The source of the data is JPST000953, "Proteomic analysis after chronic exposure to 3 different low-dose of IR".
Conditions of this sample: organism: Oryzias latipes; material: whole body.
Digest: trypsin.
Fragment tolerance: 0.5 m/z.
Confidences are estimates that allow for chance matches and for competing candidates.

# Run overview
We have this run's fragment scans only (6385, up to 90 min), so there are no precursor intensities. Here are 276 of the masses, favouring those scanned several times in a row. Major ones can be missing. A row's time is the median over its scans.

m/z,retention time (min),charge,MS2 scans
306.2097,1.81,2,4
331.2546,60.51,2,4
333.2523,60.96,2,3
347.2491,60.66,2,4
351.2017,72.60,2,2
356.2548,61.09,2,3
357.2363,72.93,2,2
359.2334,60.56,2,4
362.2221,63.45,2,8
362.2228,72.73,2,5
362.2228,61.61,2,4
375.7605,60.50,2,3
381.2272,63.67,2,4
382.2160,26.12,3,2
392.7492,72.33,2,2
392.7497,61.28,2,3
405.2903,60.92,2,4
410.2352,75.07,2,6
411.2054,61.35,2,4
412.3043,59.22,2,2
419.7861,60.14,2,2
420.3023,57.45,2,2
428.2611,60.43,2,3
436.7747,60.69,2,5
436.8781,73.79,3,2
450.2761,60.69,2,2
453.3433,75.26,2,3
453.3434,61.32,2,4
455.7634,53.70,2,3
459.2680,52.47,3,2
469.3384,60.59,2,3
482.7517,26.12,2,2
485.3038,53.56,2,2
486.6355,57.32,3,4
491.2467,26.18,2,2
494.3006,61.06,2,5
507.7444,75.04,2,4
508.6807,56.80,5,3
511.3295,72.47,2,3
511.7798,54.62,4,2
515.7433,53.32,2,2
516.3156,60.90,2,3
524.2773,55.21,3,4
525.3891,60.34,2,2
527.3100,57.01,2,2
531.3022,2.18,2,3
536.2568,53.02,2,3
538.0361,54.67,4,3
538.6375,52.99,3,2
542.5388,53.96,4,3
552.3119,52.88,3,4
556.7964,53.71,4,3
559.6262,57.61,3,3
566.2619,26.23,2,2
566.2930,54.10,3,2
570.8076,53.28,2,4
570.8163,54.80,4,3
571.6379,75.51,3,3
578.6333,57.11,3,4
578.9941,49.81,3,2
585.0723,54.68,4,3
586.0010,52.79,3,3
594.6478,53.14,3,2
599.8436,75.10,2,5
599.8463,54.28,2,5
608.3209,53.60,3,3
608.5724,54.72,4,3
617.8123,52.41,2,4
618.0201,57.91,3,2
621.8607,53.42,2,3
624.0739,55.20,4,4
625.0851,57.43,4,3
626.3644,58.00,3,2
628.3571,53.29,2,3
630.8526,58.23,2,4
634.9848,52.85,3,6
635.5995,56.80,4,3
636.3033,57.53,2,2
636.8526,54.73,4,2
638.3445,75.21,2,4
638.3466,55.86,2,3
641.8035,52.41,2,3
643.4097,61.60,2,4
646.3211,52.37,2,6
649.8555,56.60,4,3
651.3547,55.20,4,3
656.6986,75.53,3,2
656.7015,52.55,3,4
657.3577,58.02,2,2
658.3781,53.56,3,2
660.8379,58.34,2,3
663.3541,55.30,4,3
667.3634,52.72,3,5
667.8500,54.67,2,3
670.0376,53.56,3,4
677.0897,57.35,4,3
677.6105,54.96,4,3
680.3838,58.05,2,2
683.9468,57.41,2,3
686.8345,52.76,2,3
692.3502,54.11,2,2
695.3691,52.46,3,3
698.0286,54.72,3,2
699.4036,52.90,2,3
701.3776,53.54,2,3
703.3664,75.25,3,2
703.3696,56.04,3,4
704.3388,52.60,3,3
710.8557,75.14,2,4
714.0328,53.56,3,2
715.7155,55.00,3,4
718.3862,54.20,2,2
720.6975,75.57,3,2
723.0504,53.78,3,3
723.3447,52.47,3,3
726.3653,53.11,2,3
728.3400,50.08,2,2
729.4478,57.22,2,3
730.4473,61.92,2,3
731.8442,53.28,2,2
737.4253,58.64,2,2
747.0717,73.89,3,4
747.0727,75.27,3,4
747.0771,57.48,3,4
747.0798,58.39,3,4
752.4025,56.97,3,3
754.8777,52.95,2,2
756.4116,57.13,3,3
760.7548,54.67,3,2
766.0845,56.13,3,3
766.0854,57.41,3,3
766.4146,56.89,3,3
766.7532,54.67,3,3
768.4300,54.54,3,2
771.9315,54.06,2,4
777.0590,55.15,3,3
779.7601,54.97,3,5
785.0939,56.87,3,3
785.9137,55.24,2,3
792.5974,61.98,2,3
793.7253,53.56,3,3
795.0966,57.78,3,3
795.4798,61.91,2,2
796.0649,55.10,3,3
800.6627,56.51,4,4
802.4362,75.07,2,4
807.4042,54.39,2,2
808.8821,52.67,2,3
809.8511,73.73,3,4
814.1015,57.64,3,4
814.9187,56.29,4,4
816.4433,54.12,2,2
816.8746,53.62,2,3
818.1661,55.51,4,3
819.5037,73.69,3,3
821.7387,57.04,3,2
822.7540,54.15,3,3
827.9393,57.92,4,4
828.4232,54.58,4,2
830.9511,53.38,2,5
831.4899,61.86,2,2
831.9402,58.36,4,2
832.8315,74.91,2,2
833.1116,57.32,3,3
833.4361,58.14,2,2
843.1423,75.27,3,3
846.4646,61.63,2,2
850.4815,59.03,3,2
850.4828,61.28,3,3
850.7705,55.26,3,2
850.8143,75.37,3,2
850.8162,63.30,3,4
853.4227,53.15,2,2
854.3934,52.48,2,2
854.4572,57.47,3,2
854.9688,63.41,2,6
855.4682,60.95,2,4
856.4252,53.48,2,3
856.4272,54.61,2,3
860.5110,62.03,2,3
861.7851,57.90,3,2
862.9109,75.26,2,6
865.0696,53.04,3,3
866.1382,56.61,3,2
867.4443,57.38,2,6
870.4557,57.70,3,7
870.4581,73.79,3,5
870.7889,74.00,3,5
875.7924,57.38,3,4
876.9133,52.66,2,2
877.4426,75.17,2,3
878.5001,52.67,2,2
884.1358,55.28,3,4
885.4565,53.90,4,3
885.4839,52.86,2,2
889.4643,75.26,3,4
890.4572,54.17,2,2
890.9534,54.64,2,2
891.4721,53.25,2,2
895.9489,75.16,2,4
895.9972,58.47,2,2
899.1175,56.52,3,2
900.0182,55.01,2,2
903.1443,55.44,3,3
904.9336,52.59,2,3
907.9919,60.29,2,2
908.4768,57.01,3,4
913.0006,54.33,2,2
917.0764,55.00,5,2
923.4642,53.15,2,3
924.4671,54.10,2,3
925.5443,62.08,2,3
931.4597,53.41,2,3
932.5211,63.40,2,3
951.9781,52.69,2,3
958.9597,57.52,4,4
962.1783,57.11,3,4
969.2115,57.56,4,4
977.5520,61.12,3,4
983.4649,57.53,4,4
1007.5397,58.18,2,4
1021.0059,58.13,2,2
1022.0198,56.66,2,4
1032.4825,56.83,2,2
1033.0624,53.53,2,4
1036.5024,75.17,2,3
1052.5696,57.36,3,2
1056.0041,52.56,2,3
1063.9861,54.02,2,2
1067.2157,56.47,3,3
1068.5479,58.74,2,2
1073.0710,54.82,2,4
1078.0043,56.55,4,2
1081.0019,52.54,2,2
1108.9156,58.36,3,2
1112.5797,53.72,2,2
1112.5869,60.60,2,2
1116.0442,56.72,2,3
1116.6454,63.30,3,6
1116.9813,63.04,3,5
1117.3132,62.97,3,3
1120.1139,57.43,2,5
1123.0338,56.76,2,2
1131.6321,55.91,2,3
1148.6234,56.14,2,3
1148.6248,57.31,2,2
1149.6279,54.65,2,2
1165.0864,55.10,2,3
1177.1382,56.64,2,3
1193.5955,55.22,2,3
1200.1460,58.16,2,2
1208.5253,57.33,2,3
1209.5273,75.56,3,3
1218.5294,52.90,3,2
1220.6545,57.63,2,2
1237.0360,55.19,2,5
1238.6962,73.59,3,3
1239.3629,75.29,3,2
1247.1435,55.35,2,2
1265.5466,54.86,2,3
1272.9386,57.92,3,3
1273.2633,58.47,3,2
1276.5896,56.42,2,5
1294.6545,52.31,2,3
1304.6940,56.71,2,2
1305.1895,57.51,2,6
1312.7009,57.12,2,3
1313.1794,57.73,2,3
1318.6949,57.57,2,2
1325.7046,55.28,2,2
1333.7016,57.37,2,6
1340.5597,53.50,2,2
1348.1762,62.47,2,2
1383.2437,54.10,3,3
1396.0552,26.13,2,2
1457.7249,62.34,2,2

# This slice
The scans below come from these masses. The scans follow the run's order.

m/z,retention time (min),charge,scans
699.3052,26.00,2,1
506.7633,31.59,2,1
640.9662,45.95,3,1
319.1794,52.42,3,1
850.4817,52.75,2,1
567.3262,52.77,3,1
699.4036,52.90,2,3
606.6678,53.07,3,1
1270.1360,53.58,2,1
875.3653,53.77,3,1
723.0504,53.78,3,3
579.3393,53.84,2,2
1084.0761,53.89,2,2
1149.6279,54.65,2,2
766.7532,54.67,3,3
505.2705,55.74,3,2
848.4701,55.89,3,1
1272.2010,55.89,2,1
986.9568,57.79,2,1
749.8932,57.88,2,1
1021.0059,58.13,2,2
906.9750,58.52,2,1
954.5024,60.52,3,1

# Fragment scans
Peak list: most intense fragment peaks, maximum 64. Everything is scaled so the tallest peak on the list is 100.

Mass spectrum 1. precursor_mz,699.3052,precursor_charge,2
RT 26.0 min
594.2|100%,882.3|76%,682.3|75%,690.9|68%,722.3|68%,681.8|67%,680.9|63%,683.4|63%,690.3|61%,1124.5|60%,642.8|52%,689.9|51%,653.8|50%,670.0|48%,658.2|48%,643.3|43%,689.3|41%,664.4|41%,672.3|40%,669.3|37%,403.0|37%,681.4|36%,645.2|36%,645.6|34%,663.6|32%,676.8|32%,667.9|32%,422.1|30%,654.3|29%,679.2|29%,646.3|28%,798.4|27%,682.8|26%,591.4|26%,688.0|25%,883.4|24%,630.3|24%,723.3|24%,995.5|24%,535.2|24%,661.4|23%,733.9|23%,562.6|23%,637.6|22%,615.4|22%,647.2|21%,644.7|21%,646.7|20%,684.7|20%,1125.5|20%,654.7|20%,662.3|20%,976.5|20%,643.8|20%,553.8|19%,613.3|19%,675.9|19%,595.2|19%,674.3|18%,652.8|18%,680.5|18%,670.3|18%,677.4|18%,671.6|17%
Interpretation: LC[Carbamidomethyl]ELC[Carbamidomethyl]KGDC[Carbamidomethyl]SR
Estimated confidence: 0.99
Identified fragments: 422.1 is y3 +C[Carbamidomethyl]SR; 594.2 is y5 +GD; 722.3 is y6 +K; 882.3 is y7 +C[Carbamidomethyl]; 995.5 is y8 +L; 1124.5 is y9 +E; 642.8 is y10 2+ +C[Carbamidomethyl]; 976.5 is b8; 690.3 is parent-H2O 2+; 595.2 is y5 isotope; 723.3 is y6 isotope; 883.4 is y7 isotope; 1125.5 is y9 isotope

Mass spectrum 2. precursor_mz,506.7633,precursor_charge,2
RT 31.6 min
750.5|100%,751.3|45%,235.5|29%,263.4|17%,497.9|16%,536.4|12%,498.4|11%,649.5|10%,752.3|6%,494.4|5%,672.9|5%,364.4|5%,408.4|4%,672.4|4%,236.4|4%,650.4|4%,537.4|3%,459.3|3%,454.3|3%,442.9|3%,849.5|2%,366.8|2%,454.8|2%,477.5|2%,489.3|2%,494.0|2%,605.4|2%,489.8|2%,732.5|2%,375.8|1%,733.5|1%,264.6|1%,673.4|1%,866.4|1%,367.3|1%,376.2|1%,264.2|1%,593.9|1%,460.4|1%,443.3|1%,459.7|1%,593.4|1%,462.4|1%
Interpretation: YVTLQC[Carbamidomethyl]TK
Estimated confidence: 0.99
Identified fragments: 408.4 is y3 +C[Carbamidomethyl]TK; 536.4 is y4 +Q; 649.5 is y5 +L; 750.5 is y6 +T; 263.4 is b2 +YV; 364.4 is b3 +T; 477.5 is b4 +L; 366.8 is y6-H2O 2+; 459.3 is b4-H2O; 497.9 is parent-H2O 2+; 537.4 is y4 isotope; 650.4 is y5 isotope

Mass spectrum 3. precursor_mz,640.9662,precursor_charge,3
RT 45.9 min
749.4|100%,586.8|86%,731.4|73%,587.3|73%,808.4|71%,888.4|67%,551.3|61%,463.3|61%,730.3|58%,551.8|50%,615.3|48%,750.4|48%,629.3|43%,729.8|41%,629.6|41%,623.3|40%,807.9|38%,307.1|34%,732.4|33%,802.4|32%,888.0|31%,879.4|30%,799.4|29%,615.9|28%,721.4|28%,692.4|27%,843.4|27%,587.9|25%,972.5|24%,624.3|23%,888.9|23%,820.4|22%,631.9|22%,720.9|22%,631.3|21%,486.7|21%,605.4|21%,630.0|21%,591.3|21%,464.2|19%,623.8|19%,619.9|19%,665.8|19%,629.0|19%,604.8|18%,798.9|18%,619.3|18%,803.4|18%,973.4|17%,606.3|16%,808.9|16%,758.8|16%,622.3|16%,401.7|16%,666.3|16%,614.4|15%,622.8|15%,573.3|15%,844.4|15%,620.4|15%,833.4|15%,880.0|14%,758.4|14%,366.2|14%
Interpretation: THN[Deamidated]VYDLQEAGTQGVC[Carbamidomethyl]K
Estimated confidence: 0.65
Competing matches: THNVYDLQ[Deamidated]EAGTQGVC[Carbamidomethyl]K - 0.25
Positional isomers that this scan does not fully resolve.
Identified fragments for the first candidate: 307.1 is y2 +C[Carbamidomethyl]K; 463.3 is y4 +GV; 591.3 is y5 +Q; 692.4 is y6 +T; 749.4 is y7 +G; 820.4 is y8 +A; 731.4 is b6; 366.2 is b6 2+; 972.5 is b8 +LQ; 486.7 is b8 2+; 551.3 is b9 2+ +E; 586.8 is b10 2+ +A; 615.3 is b11 2+ +G; 665.8 is b12 2+ +T; 729.8 is b13 2+ +Q; 758.4 is b14 2+ +G; 807.9 is b15 2+ +V; 888.0 is b16 2+ +C[Carbamidomethyl]; 573.3 is y5-H2O; 720.9 is b13-H2O 2+; 464.2 is y4 isotope; 732.4 is b6 isotope; 750.4 is y7 isotope; 973.4 is b8 isotope

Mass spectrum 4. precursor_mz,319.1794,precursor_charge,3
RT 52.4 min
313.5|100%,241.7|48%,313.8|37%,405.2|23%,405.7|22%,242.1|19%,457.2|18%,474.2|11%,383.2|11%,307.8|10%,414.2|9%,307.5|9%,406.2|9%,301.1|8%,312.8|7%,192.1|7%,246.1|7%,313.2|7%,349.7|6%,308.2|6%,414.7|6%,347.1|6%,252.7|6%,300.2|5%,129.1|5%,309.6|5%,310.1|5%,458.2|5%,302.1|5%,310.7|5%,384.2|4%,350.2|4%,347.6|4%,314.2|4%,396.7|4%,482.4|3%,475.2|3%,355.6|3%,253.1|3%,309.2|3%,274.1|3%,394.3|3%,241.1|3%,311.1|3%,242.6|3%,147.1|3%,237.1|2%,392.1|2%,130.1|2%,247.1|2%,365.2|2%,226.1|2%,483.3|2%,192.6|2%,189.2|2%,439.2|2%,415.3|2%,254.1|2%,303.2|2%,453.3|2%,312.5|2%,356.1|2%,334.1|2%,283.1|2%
Interpretation: KESEVHVK
Estimated confidence: 0.98
Identified fragments: 147.1 is y1 +K; 246.1 is y2 +V; 383.2 is y3 +H; 482.4 is y4 +V; 241.7 is y4 2+; 414.2 is y7 2+ +ESE; 474.2 is b4; 405.2 is b7 2+ or y7-H2O 2+; 313.5 is parent-H2O 3+; 475.2 is b4 isotope

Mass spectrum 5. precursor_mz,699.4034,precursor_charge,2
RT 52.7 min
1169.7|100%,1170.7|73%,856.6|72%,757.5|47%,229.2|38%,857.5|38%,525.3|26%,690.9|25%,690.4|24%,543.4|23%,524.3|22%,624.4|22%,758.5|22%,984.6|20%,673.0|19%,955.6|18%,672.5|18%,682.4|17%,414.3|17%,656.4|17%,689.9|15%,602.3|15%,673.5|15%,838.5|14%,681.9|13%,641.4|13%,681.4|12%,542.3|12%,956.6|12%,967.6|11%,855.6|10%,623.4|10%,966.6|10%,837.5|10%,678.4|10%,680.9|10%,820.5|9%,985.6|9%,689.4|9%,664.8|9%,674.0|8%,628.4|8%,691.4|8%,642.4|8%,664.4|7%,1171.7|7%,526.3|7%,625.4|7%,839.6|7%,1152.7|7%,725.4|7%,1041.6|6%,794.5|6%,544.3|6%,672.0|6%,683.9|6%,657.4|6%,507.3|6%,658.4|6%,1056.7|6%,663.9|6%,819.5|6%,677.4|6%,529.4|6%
Interpretation: LGGNTVVTLEGKPL
Estimated confidence: 0.99
Identified fragments: 229.2 is y2 +PL; 414.3 is y4 +GK; 543.4 is y5 +E; 656.4 is y6 +L; 757.5 is y7 +T; 856.6 is y8 +V; 955.6 is y9 +V; 1056.7 is y10 +T; 1170.7 is y11 +N; 542.3 is b6; 641.4 is b7 +V; 855.6 is b9 +TL; 984.6 is b10 +E; 1041.6 is b11 +G; 1169.7 is b12 +K; 524.3 is b6-H2O; 623.4 is b7-H2O; 624.4 is b7-NH3; 725.4 is b8-NH3; 837.5 is b9-H2O; 838.5 is b9-NH3; 966.6 is b10-H2O; 967.6 is b10-NH3; 525.3 is b6-NH3 or y5-H2O; 690.4 is parent-H2O 2+; 544.3 is y5 isotope; 625.4 is b7-NH3 isotope; 657.4 is y6 isotope; 758.5 is y7 isotope; 857.5 is y8 isotope; 956.6 is y9 isotope; 985.6 is b10 isotope; 1171.7 is y11 isotope

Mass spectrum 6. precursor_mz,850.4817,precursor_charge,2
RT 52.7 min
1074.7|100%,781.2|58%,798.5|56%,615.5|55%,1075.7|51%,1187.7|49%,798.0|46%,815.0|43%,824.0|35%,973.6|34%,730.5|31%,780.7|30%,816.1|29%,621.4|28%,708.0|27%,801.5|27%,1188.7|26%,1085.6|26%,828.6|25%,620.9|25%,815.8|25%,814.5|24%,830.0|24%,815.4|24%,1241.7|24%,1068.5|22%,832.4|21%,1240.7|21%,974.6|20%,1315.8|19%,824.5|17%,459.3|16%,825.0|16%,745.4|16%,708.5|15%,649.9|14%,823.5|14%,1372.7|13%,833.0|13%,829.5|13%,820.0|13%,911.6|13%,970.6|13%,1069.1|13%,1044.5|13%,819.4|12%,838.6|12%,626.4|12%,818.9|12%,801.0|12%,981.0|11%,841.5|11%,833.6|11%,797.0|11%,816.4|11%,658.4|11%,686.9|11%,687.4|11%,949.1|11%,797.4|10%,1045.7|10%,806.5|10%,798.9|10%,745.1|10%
Interpretation: VGEVQITKDDTLLLR
Estimated confidence: 0.99
Identified fragments: 615.5 is y5; 730.5 is y6 +D; 973.6 is y8 +KD; 1074.7 is y9 +T; 1187.7 is y10 +I; 1315.8 is y11 +Q; 658.4 is y11 2+; 708.0 is y12 2+ +V; 801.0 is y14 2+ +GE; 626.4 is b6; 970.6 is b9 +TKD; 1085.6 is b10 +D; 838.6 is b8-NH3; 1068.5 is b10-NH3; 841.5 is parent-H2O 2+; 974.6 is y8 isotope; 1075.7 is y9 isotope; 1188.7 is y10 isotope

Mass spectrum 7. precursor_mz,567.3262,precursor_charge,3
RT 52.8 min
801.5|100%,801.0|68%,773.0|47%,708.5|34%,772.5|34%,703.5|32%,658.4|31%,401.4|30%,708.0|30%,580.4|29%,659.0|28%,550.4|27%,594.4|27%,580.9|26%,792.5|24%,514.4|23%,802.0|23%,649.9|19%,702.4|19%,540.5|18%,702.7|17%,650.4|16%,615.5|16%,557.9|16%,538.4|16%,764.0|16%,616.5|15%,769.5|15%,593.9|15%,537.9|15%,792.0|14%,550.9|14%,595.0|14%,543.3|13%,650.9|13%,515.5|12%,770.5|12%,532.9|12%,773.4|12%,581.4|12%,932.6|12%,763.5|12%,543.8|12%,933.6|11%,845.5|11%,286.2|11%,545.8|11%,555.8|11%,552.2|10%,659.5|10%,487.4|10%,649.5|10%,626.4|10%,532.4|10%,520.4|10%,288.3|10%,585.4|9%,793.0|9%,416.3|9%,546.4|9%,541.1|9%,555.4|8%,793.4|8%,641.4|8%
The same neutral mass as scan 6, at another charge and at about the same time. The peaks in common include scan 6's b6, y5, y11 2+, y12 2+ and y14 2+.
Interpretation: VGEVQITKDDTLLLR
Estimated confidence: 0.99
Identified fragments: 288.3 is y2 +LR; 401.4 is y3 +L; 514.4 is y4 +L; 615.5 is y5 +T; 845.5 is y7 +DD; 487.4 is y8 2+ +K; 537.9 is y9 2+ +T; 658.4 is y11 2+ +QI; 708.0 is y12 2+ +V; 772.5 is y13 2+ +E; 801.0 is y14 2+ +G; 286.2 is b3 +VGE; 626.4 is b6 +VQI; 543.3 is b10 2+; 593.9 is b11 2+ +T; 650.4 is b12 2+ +L; 763.5 is b14 2+ or y13-H2O 2+

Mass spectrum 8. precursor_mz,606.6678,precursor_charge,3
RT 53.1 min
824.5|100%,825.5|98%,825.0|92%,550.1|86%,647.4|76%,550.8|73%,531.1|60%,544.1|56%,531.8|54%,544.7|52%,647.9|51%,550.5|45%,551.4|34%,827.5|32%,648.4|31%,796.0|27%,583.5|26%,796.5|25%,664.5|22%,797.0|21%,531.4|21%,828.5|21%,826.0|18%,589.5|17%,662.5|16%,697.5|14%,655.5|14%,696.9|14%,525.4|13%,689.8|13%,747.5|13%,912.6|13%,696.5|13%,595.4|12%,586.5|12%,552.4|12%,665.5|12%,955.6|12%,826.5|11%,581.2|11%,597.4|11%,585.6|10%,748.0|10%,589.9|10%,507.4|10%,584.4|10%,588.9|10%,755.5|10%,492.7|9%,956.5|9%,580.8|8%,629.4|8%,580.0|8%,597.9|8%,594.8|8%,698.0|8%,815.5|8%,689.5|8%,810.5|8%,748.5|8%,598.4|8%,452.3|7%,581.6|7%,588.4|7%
Interpretation: GLGPTVPELGAADLTAHAK
Estimated confidence: 0.90
Identified fragments: 755.5 is y7; 647.4 is y13 2+; 747.5 is y15 2+ +TV; 796.0 is y16 2+ +P; 531.1 is y16 3+; 824.5 is y17 2+ +G; 550.1 is y17 3+; 815.5 is y17-H2O 2+; 452.3 is b10-H2O 2+; 589.9 is b13 2+ or y12-H2O 2+; 696.9 is y14 2+ or b15 2+

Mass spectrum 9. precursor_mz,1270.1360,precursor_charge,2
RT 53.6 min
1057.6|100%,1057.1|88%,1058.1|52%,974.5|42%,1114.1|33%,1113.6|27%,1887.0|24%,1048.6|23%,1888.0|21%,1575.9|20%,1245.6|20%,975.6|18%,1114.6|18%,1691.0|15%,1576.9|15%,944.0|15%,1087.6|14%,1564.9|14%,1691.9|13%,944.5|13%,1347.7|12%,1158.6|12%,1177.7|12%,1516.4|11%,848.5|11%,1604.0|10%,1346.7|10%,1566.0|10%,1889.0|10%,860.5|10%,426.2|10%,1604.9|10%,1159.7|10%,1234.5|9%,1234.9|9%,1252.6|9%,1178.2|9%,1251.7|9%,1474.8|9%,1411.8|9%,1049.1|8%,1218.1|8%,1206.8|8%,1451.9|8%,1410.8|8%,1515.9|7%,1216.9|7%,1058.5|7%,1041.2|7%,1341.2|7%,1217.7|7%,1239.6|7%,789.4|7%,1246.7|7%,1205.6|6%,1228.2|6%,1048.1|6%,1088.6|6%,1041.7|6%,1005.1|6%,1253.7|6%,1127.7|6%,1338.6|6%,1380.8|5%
Interpretation: ALQIPEPVDTQTSAINAQEAEANK isolated at M+1
Estimated confidence: 0.75
Competing matches: ALQIPEPVDTQTSAIN[Deamidated]AQEAEANK - 0.20
The extra dalton could be deamidation or an isotope peak.
Identified fragments for the first candidate: 789.4 is y7; 860.5 is y8 +A; 974.5 is y9 +N; 1087.6 is y10 +I; 1158.6 is y11 +A; 1245.6 is y12 +S; 1346.7 is y13 +T; 1474.8 is y14 +Q; 1575.9 is y15 +T; 1691.0 is y16 +D; 1887.0 is y18 +PV; 944.0 is y18 2+; 1057.1 is y20 2+ +PE; 1113.6 is y21 2+ +I; 1177.7 is y22 2+ +Q; 1234.5 is y23 2+ +L; 426.2 is b4; 848.5 is b8; 1380.8 is b13; 1451.9 is b14 +A; 1564.9 is b15 +I; 1048.1 is y20-H2O 2+; 975.6 is y9 isotope; 1088.6 is y10 isotope; 1159.7 is y11 isotope; 1246.7 is y12 isotope; 1566.0 is b15 isotope; 1576.9 is y15 isotope; 1691.9 is y16 isotope; 1888.0 is y18 isotope

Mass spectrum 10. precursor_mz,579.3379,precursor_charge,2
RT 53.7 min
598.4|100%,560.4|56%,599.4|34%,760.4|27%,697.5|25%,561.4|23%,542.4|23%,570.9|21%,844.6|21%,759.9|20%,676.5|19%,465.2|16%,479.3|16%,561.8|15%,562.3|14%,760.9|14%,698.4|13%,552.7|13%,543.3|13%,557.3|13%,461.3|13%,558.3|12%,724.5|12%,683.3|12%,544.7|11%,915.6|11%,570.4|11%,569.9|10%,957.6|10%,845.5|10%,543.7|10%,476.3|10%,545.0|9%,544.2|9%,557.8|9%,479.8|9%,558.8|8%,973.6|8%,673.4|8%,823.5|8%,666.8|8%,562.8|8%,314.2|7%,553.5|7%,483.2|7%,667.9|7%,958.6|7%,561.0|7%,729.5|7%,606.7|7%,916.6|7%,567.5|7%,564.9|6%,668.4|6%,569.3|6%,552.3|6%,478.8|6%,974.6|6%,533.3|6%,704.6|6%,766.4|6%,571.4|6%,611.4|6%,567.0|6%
Interpretation: SILFVPSAAPR
Estimated confidence: 0.80
Identified fragments: 598.4 is y6; 697.5 is y7 +V; 844.6 is y8 +F; 957.6 is y9 +L; 314.2 is b3 +SIL; 461.3 is b4 +F; 560.4 is b5 +V; 542.4 is b5-H2O; 570.4 is parent-H2O 2+; 599.4 is y6 isotope; 698.4 is y7 isotope; 845.5 is y8 isotope; 958.6 is y9 isotope

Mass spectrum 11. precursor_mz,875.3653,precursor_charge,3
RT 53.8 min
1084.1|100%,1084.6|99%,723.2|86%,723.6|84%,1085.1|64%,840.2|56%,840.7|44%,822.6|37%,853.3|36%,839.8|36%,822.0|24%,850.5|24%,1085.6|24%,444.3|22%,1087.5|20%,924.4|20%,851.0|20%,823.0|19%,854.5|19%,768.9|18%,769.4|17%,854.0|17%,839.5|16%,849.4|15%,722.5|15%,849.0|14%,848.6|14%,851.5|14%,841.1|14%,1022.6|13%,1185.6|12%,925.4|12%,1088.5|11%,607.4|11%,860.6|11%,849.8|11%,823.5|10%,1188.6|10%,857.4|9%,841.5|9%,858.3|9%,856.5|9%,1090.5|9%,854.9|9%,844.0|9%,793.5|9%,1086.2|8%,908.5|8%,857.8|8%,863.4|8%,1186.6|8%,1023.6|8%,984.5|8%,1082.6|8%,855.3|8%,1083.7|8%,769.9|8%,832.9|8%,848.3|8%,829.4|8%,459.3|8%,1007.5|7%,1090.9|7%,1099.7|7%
Interpretation: GC[Carbamidomethyl]YEEDVAYTSYYNDADYPVTK isolated at M+1
Estimated confidence: 0.60
Competing matches: GC[Carbamidomethyl]YEEDVAYTSYYN[Deamidated]DADYPVTK - 0.25
The extra dalton could be deamidation or an isotope peak.
Identified fragments for the first candidate: 444.3 is y4; 607.4 is y5 +Y; 722.5 is y6 +D; 793.5 is y7 +A; 908.5 is y8 +D; 1022.6 is y9 +N; 1185.6 is y10 +Y; 768.9 is y13 2+ +TSY; 850.5 is y14 2+ +Y; 853.3 is b7; 924.4 is b8 +A; 1087.5 is b9 +Y; 1090.5 is b18 2+; 849.4 is b14-H2O 2+; 1188.6 is b10 or b20 2+; 925.4 is b8 isotope; 1023.6 is y9 isotope; 1088.5 is b9 isotope; 1186.6 is y10 isotope

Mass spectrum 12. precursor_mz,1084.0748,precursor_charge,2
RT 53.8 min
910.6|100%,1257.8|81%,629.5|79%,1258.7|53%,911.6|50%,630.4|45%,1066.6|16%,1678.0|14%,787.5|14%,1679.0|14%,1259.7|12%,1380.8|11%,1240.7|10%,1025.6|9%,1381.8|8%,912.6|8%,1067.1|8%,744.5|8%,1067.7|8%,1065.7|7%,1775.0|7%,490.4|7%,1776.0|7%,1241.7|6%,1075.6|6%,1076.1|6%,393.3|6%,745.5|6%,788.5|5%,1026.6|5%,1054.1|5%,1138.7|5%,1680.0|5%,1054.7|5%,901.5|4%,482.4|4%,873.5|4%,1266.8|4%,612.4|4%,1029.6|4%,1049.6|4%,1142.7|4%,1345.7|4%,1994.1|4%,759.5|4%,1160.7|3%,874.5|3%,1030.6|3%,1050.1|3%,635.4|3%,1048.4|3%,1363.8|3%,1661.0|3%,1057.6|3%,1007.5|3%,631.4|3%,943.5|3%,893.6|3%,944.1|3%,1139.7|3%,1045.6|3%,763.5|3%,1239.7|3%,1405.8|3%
Interpretation: FVSRPAENKLDFQLEAFR
Estimated confidence: 0.99
Identified fragments: 393.3 is y3 +AFR; 635.4 is y5 +LE; 763.5 is y6 +Q; 910.6 is y7 +F; 1025.6 is y8 +D; 1138.7 is y9 +L; 1266.8 is y10 +K; 1380.8 is y11 +N; 1678.0 is y14 +PAE; 490.4 is b4; 787.5 is b7 +PAE; 901.5 is b8 +N; 1029.6 is b9 +K; 1142.7 is b10 +L; 1257.8 is b11 +D; 629.5 is b11 2+; 1775.0 is b15; 893.6 is y7-NH3; 1363.8 is y11-NH3; 1661.0 is y14-NH3; 1239.7 is b11-H2O; 1240.7 is b11-NH3; 759.5 is a7; 873.5 is a8; 788.5 is b7 isotope; 911.6 is y7 isotope; 1026.6 is y8 isotope; 1030.6 is b9 isotope; 1139.7 is y9 isotope; 1241.7 is b11-NH3 isotope; 1258.7 is b11 isotope; 1381.8 is y11 isotope; 1679.0 is y14 isotope; 1776.0 is b15 isotope

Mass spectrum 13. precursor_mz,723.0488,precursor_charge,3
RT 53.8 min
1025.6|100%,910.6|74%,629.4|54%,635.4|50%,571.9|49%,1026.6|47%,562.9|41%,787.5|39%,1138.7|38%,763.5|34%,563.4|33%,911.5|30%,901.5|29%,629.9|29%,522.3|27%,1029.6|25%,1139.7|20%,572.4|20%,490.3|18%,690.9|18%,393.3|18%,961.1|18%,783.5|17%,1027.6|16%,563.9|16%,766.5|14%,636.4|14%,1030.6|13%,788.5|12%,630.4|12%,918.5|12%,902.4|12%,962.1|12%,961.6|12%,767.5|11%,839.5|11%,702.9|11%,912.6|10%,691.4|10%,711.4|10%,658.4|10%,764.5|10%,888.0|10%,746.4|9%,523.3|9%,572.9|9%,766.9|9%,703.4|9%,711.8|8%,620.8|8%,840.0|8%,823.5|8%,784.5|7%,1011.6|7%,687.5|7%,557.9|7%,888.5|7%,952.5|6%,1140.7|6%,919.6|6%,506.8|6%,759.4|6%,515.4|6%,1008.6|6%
Same neutral mass as scan 12, at another charge and at about the same time. The peaks in common include scan 12's b9, b11 2+, y3, y5, y6, y7, y8 and y9.
Interpretation: FVSRPAENKLDFQLEAFR
Estimated confidence: 0.99
Identified fragments: 393.3 is y3 +AFR; 522.3 is y4 +E; 635.4 is y5 +L; 763.5 is y6 +Q; 910.6 is y7 +F; 1025.6 is y8 +D; 1138.7 is y9 +L; 690.9 is y11 2+ +NK; 839.5 is y14 2+ +PAE; 961.1 is y16 2+ +SR; 490.3 is b4; 658.4 is b6 +PA; 787.5 is b7 +E; 901.5 is b8 +N; 1029.6 is b9 +K; 515.4 is b9 2+; 571.9 is b10 2+ +L; 629.4 is b11 2+ +D; 702.9 is b12 2+ +F; 766.9 is b13 2+ +Q; 823.5 is b14 2+ +L; 888.0 is b15 2+ +E; 1008.6 is y8-NH3; 1011.6 is b9-H2O; 562.9 is b10-H2O 2+; 759.4 is a7; 746.4 is y6-NH3 or y12-H2O 2+; 523.3 is y4 isotope; 636.4 is y5 isotope; 764.5 is y6 isotope; 788.5 is b7 isotope; 902.4 is b8 isotope; 911.5 is y7 isotope; 1026.6 is y8 isotope; 1030.6 is b9 isotope; 1139.7 is y9 isotope

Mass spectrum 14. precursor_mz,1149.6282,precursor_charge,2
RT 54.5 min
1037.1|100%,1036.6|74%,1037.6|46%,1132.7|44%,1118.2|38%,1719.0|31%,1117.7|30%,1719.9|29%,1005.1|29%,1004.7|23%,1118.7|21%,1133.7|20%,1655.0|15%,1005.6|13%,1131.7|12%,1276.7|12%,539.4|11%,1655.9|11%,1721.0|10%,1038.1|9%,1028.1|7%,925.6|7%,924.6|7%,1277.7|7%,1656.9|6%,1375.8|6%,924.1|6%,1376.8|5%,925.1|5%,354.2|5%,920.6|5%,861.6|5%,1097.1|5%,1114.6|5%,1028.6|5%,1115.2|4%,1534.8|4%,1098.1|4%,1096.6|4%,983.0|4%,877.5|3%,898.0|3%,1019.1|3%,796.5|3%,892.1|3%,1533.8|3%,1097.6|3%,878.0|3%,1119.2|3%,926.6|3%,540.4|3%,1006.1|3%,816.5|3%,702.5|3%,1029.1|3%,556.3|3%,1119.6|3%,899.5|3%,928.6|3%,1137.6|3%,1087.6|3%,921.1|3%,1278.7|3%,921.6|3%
Interpretation: LIPQKPM[Oxidation]VVEPFSNYPPLGR
Estimated confidence: 0.90
Identified fragments: 539.4 is y5; 702.5 is y6 +Y; 816.5 is y7 +N; 1276.7 is y11; 1375.8 is y12 +V; 1719.0 is y15 +PM[Oxidation]V; 924.1 is y16 2+ +K; 1036.6 is y18 2+ +PQ; 1004.7 is b9-H2O; 796.5 is a7; 540.4 is y5 isotope; 1277.7 is y11 isotope; 1376.8 is y12 isotope; 1719.9 is y15 isotope

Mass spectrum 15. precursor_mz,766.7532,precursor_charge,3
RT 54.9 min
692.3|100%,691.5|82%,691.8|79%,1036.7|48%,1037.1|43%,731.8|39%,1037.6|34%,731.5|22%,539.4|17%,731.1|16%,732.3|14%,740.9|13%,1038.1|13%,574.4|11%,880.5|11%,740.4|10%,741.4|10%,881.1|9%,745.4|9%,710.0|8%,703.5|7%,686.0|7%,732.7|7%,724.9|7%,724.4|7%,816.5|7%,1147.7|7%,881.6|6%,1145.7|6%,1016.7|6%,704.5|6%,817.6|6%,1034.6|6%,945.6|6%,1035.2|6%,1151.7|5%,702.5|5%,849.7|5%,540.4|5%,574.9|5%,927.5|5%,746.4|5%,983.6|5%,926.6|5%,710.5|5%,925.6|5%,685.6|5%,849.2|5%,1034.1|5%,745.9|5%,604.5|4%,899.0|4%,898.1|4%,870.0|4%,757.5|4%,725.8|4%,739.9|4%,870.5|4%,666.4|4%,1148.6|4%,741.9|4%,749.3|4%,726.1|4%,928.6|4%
Same neutral mass as scan 14, at another charge and at about the same time. Recurring here: scan 14's y5, y6, y7 and y18 2+.
Interpretation: LIPQKPM[Oxidation]VVEPFSNYPPLGR
Estimated confidence: 0.90
Identified fragments: 539.4 is y5; 702.5 is y6 +Y; 816.5 is y7 +N; 1147.7 is y10 +PFS; 574.4 is y10 2+; 1036.7 is y18 2+; 691.5 is y18 3+; 1151.7 is b10; 880.5 is b15 2+; 540.4 is y5 isotope; 1148.6 is y10 isotope

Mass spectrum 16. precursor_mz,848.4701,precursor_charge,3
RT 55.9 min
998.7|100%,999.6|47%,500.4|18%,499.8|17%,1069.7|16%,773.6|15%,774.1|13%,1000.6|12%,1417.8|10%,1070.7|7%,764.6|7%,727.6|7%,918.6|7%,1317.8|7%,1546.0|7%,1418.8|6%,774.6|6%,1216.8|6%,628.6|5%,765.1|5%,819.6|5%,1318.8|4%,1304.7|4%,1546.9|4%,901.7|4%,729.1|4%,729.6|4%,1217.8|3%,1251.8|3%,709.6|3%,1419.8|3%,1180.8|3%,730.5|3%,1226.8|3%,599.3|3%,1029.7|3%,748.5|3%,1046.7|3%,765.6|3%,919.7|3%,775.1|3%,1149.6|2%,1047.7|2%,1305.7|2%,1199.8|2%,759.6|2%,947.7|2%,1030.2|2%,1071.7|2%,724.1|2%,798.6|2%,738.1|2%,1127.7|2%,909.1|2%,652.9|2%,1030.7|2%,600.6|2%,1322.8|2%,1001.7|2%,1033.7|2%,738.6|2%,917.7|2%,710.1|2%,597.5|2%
Interpretation: VETGVLKPGM[Oxidation]VVTFAPPNLTTEVK
Estimated confidence: 0.85
Competing matches: VETGVLKP[Oxidation]GMVVTFAPPNLTTEVK - 0.05
Positional isomers that this scan does not fully resolve.
Identified fragments for the first candidate: 901.7 is y8; 998.7 is y9 +P; 499.8 is y9 2+; 1069.7 is y10 +A; 1216.8 is y11 +F; 1317.8 is y12 +T; 1029.7 is y19 2+; 727.6 is b7; 1127.7 is b11; 1226.8 is b12 +V; 738.1 is b14 2+ +TF; 1546.0 is b15 +A; 773.6 is b15 2+; 764.6 is b15-H2O 2+; 918.6 is b18-H2O 2+; 999.6 is y9 isotope; 1070.7 is y10 isotope; 1217.8 is y11 isotope; 1318.8 is y12 isotope; 1546.9 is b15 isotope

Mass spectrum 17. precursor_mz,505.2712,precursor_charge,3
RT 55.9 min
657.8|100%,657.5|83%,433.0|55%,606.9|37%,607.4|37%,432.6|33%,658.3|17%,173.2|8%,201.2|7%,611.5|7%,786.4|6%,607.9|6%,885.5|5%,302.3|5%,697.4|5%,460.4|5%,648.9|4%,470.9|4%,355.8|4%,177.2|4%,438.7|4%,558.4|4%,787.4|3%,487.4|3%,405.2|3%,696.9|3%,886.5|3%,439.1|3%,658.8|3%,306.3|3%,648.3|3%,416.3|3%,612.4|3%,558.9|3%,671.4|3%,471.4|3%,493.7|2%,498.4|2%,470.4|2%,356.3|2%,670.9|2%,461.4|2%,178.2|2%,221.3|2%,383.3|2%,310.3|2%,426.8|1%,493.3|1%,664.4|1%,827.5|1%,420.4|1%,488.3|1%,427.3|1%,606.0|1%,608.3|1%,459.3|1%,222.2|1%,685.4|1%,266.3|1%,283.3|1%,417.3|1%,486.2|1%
Interpretation: SLTPFEEVIDKVH
Estimated confidence: 0.99
Identified fragments: 498.4 is y4; 611.5 is y5 +I; 355.8 is y6 2+ +V; 558.4 is y9 2+ +FEE; 606.9 is y10 2+ +P; 657.5 is y11 2+ +T; 201.2 is b2 +SL; 302.3 is b3 +T; 786.4 is b7-H2O; 885.5 is b8-H2O; 173.2 is a2; 612.4 is y5 isotope; 787.4 is b7-H2O isotope; 886.5 is b8-H2O isotope

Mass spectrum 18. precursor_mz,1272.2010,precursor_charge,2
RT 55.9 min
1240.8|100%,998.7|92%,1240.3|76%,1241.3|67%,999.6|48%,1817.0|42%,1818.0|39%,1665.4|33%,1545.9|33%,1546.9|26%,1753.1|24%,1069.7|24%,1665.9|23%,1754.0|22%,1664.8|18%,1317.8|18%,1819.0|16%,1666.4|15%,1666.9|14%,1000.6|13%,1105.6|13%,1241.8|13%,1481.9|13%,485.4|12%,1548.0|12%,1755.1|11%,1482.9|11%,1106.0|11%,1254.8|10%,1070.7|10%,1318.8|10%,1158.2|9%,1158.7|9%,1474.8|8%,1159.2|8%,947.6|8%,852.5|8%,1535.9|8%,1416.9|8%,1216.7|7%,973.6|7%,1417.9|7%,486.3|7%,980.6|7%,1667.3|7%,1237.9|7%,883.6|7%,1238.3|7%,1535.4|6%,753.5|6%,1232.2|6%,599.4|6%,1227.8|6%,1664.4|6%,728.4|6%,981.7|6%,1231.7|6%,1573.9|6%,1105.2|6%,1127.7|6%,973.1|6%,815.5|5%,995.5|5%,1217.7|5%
Same neutral mass as scan 16, in a different charge state and at about the same time. Shared peaks include that scan's b11, b15, y9, y10, y11 and y12.
Interpretation: VETGVLKPGM[Oxidation]VVTFAPPNLTTEVK
Estimated confidence: 0.85
Identified fragments: 998.7 is y9; 1069.7 is y10 +A; 1216.7 is y11 +F; 1317.8 is y12 +T; 1416.9 is y13 +V; 1817.0 is y17; 973.1 is y18 2+ +K; 1158.2 is y22 2+; 486.3 is b5; 599.4 is b6 +L; 1127.7 is b11; 1474.8 is b14 +VTF; 1545.9 is b15 +A; 883.6 is y8-H2O; 980.6 is y9-H2O; 999.6 is y9 isotope; 1070.7 is y10 isotope; 1217.7 is y11 isotope; 1318.8 is y12 isotope; 1417.9 is y13 isotope; 1546.9 is b15 isotope; 1818.0 is y17 isotope

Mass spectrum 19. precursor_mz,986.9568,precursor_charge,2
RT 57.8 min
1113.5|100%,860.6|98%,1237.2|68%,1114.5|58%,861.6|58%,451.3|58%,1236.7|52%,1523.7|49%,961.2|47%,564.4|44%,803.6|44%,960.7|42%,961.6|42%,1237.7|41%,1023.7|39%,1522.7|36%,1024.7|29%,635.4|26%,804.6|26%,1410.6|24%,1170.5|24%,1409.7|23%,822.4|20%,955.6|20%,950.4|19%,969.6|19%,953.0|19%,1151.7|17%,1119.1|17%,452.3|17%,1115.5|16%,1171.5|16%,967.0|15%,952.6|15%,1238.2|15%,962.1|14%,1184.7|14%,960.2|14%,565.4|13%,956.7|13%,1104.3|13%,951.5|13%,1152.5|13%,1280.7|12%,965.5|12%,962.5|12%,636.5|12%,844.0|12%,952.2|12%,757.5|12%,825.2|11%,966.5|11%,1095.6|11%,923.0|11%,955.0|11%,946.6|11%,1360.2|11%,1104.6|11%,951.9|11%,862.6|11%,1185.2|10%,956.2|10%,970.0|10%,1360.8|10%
Interpretation: [Acetyl]-STDAEM[Oxidation]EQYGPAAIYLR
Estimated confidence: 0.99
Identified fragments: 451.3 is y3 +YLR; 564.4 is y4 +I; 635.4 is y5 +A; 803.6 is y7 +PA; 860.6 is y8 +G; 1023.7 is y9 +Y; 1151.7 is y10 +Q; 1280.7 is y11 +E; 822.4 is b7; 950.4 is b8 +Q; 1113.5 is b9 +Y; 1170.5 is b10 +G; 1409.7 is b13 +PAA; 1522.7 is b14 +I; 1095.6 is b9-H2O; 1152.5 is b10-H2O; 452.3 is y3 isotope; 565.4 is y4 isotope; 636.5 is y5 isotope; 804.6 is y7 isotope; 861.6 is y8 isotope; 951.5 is b8 isotope; 1024.7 is y9 isotope; 1114.5 is b9 isotope; 1171.5 is b10 isotope

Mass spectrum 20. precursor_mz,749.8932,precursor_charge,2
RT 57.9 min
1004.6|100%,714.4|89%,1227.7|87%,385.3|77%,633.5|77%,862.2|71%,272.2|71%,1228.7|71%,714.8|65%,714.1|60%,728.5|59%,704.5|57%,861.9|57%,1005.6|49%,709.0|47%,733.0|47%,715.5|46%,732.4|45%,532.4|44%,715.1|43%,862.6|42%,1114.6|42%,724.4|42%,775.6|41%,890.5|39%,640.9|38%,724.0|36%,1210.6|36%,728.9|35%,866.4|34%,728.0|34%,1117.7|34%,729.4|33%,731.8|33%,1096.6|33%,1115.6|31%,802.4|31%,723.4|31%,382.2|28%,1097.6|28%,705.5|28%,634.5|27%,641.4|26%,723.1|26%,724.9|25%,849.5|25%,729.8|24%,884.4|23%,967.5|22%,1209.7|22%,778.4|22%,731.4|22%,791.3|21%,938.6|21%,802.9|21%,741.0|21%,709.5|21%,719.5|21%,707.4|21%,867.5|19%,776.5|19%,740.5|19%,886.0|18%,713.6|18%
Interpretation: AFYINDAATFLPR
Estimated confidence: 0.99
Identified fragments: 272.2 is y2 +PR; 385.3 is y3 +L; 532.4 is y4 +F; 633.5 is y5 +T; 704.5 is y6 +A; 775.6 is y7 +A; 890.5 is y8 +D; 1004.6 is y9 +N; 1117.7 is y10 +I; 640.9 is y11 2+ +Y; 714.4 is y12 2+ +F; 382.2 is b3 +AFY; 724.4 is b6 +IND; 866.4 is b8 +AA; 967.5 is b9 +T; 1114.6 is b10 +F; 1227.7 is b11 +L; 707.4 is b6-NH3; 778.4 is b7-NH3; 849.5 is b8-NH3; 1096.6 is b10-H2O; 1209.7 is b11-H2O; 741.0 is parent-H2O 2+; 634.5 is y5 isotope; 705.5 is y6 isotope; 776.5 is y7 isotope; 867.5 is b8 isotope; 1005.6 is y9 isotope; 1115.6 is b10 isotope; 1228.7 is b11 isotope

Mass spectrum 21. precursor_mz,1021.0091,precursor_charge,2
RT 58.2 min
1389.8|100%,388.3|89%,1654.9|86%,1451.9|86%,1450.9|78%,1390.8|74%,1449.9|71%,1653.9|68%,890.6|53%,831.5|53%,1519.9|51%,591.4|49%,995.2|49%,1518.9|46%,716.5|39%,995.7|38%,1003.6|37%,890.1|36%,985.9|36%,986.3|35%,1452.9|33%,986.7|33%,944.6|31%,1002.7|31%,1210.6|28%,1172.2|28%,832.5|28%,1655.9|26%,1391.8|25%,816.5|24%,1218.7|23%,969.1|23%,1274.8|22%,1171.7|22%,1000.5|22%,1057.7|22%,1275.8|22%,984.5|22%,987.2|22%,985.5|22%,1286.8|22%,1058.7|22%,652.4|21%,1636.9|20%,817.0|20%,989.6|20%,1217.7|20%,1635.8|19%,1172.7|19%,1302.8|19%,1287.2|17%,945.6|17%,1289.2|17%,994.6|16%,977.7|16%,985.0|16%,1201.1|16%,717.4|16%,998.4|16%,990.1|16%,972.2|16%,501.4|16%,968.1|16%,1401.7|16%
Interpretation: YVFIEN[Deamidated]GC[Carbamidomethyl]LLDSQLPGSK
Estimated confidence: 0.95
Identified fragments: 388.3 is y4; 501.4 is y5 +L; 716.5 is y7 +SQ; 831.5 is y8 +D; 944.6 is y9 +L; 1057.7 is y10 +L; 1217.7 is y11 +C[Carbamidomethyl]; 1274.8 is y12 +G; 1389.8 is y13 +N[Deamidated]; 1518.9 is y14 +E; 816.5 is y15 2+ +I; 890.1 is y16 2+ +F; 652.4 is b5; 984.5 is b8 +N[Deamidated]GC[Carbamidomethyl]; 1210.6 is b10 +LL; 1653.9 is b14; 1635.8 is b14-H2O; 717.4 is y7 isotope; 832.5 is y8 isotope; 945.6 is y9 isotope; 1275.8 is y12 isotope; 1390.8 is y13 isotope; 1519.9 is y14 isotope; 1654.9 is b14 isotope

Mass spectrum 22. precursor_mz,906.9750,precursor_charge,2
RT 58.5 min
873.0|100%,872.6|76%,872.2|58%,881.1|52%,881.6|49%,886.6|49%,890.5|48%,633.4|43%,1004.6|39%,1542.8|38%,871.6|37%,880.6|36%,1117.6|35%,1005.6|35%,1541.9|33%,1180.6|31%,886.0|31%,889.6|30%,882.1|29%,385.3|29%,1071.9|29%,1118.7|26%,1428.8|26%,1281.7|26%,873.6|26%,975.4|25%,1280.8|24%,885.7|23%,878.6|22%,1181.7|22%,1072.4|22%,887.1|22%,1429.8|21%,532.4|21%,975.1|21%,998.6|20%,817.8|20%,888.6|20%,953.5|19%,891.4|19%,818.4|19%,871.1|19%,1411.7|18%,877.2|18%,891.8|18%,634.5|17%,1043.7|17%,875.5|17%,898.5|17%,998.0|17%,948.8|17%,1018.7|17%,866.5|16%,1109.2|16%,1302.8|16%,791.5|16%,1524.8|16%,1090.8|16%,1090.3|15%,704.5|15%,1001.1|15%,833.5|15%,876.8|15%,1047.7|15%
Against scan 20, the neutral mass is about 314.16 Da heavier. Recurring here: scan 20's y3, y4, y5, y6, y8, y9 and y10. Moved by the same mass, divided by the ion's charge: that scan's b8 to 1180.6 (b12 here), b9 to 1281.7 (b13 here), b10 to 1428.8 (b14 here), b11 to 1541.9 (b15 here), y12 2+ to 871.6 (y16 2+ here).
Interpretation: AAATAFYINDAATFLPR
Estimated confidence: 0.99
Identified fragments: 385.3 is y3 +LPR; 532.4 is y4 +F; 633.4 is y5 +T; 704.5 is y6 +A; 890.5 is y8 +DA; 1004.6 is y9 +N; 1117.6 is y10 +I; 1280.8 is y11 +Y; 871.6 is y16 2+; 1180.6 is b12; 1281.7 is b13 +T; 1428.8 is b14 +F; 1541.9 is b15 +L; 791.5 is b8-H2O; 1411.7 is b14-NH3; 1524.8 is b15-NH3; 634.5 is y5 isotope; 891.4 is y8 isotope; 1118.7 is y10 isotope; 1181.7 is b12 isotope; 1429.8 is b14 isotope; 1542.8 is b15 isotope

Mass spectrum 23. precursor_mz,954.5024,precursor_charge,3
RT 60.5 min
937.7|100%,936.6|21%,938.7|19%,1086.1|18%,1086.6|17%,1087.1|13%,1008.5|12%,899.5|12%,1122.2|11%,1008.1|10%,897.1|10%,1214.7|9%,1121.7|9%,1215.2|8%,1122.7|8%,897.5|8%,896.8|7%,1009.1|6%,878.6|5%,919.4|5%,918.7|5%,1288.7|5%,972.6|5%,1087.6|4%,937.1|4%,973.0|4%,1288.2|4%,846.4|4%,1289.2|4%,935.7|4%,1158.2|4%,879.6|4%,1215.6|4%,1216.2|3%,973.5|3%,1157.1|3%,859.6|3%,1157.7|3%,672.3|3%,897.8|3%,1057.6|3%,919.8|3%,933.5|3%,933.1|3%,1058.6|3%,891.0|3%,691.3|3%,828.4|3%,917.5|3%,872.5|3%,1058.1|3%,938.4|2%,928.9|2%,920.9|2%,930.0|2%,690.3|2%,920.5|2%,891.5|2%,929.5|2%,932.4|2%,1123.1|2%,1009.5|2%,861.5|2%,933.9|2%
Interpretation: TALM[Oxidation]DAAGVASLLSTAEAVVTELPKEEK isolated at M+1
Estimated confidence: 0.90
Identified fragments: 1008.1 is y19 2+; 1086.1 is y21 2+ +GV; 1121.7 is y22 2+ +A; 1214.7 is y24 2+ +DA; 897.1 is y26 3+ +LM[Oxidation]; 690.3 is b7; 846.4 is b9 +GV; 917.5 is b10 +A; 899.5 is b10-H2O

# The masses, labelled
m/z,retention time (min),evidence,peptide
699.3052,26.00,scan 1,LC[Carbamidomethyl]ELC[Carbamidomethyl]KGDC[Carbamidomethyl]SR
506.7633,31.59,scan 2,YVTLQC[Carbamidomethyl]TK
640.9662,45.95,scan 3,THN[Deamidated]VYDLQEAGTQGVC[Carbamidomethyl]K (site uncertain)
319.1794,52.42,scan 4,KESEVHVK
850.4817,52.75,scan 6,VGEVQITKDDTLLLR
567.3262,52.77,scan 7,VGEVQITKDDTLLLR
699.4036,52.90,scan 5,LGGNTVVTLEGKPL
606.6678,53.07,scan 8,GLGPTVPELGAADLTAHAK
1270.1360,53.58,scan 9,ALQIPEPVDTQTSAINAQEAEANK isolated at M+1 (uncertain)
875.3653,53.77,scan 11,GC[Carbamidomethyl]YEEDVAYTSYYNDADYPVTK isolated at M+1 (uncertain)
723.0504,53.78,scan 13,FVSRPAENKLDFQLEAFR
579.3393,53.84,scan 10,SILFVPSAAPR (uncertain)
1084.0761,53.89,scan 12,FVSRPAENKLDFQLEAFR
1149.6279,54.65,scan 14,LIPQKPM[Oxidation]VVEPFSNYPPLGR
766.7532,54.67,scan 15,LIPQKPM[Oxidation]VVEPFSNYPPLGR
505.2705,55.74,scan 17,SLTPFEEVIDKVH
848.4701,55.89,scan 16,VETGVLKPGM[Oxidation]VVTFAPPNLTTEVK (site uncertain)
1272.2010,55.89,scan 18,VETGVLKPGM[Oxidation]VVTFAPPNLTTEVK
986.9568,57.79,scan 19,[Acetyl]-STDAEM[Oxidation]EQYGPAAIYLR
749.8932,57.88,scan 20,AFYINDAATFLPR
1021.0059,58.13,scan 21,YVFIEN[Deamidated]GC[Carbamidomethyl]LLDSQLPGSK
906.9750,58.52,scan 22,AAATAFYINDAATFLPR
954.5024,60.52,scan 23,TALM[Oxidation]DAAGVASLLSTAEAVVTELPKEEK isolated at M+1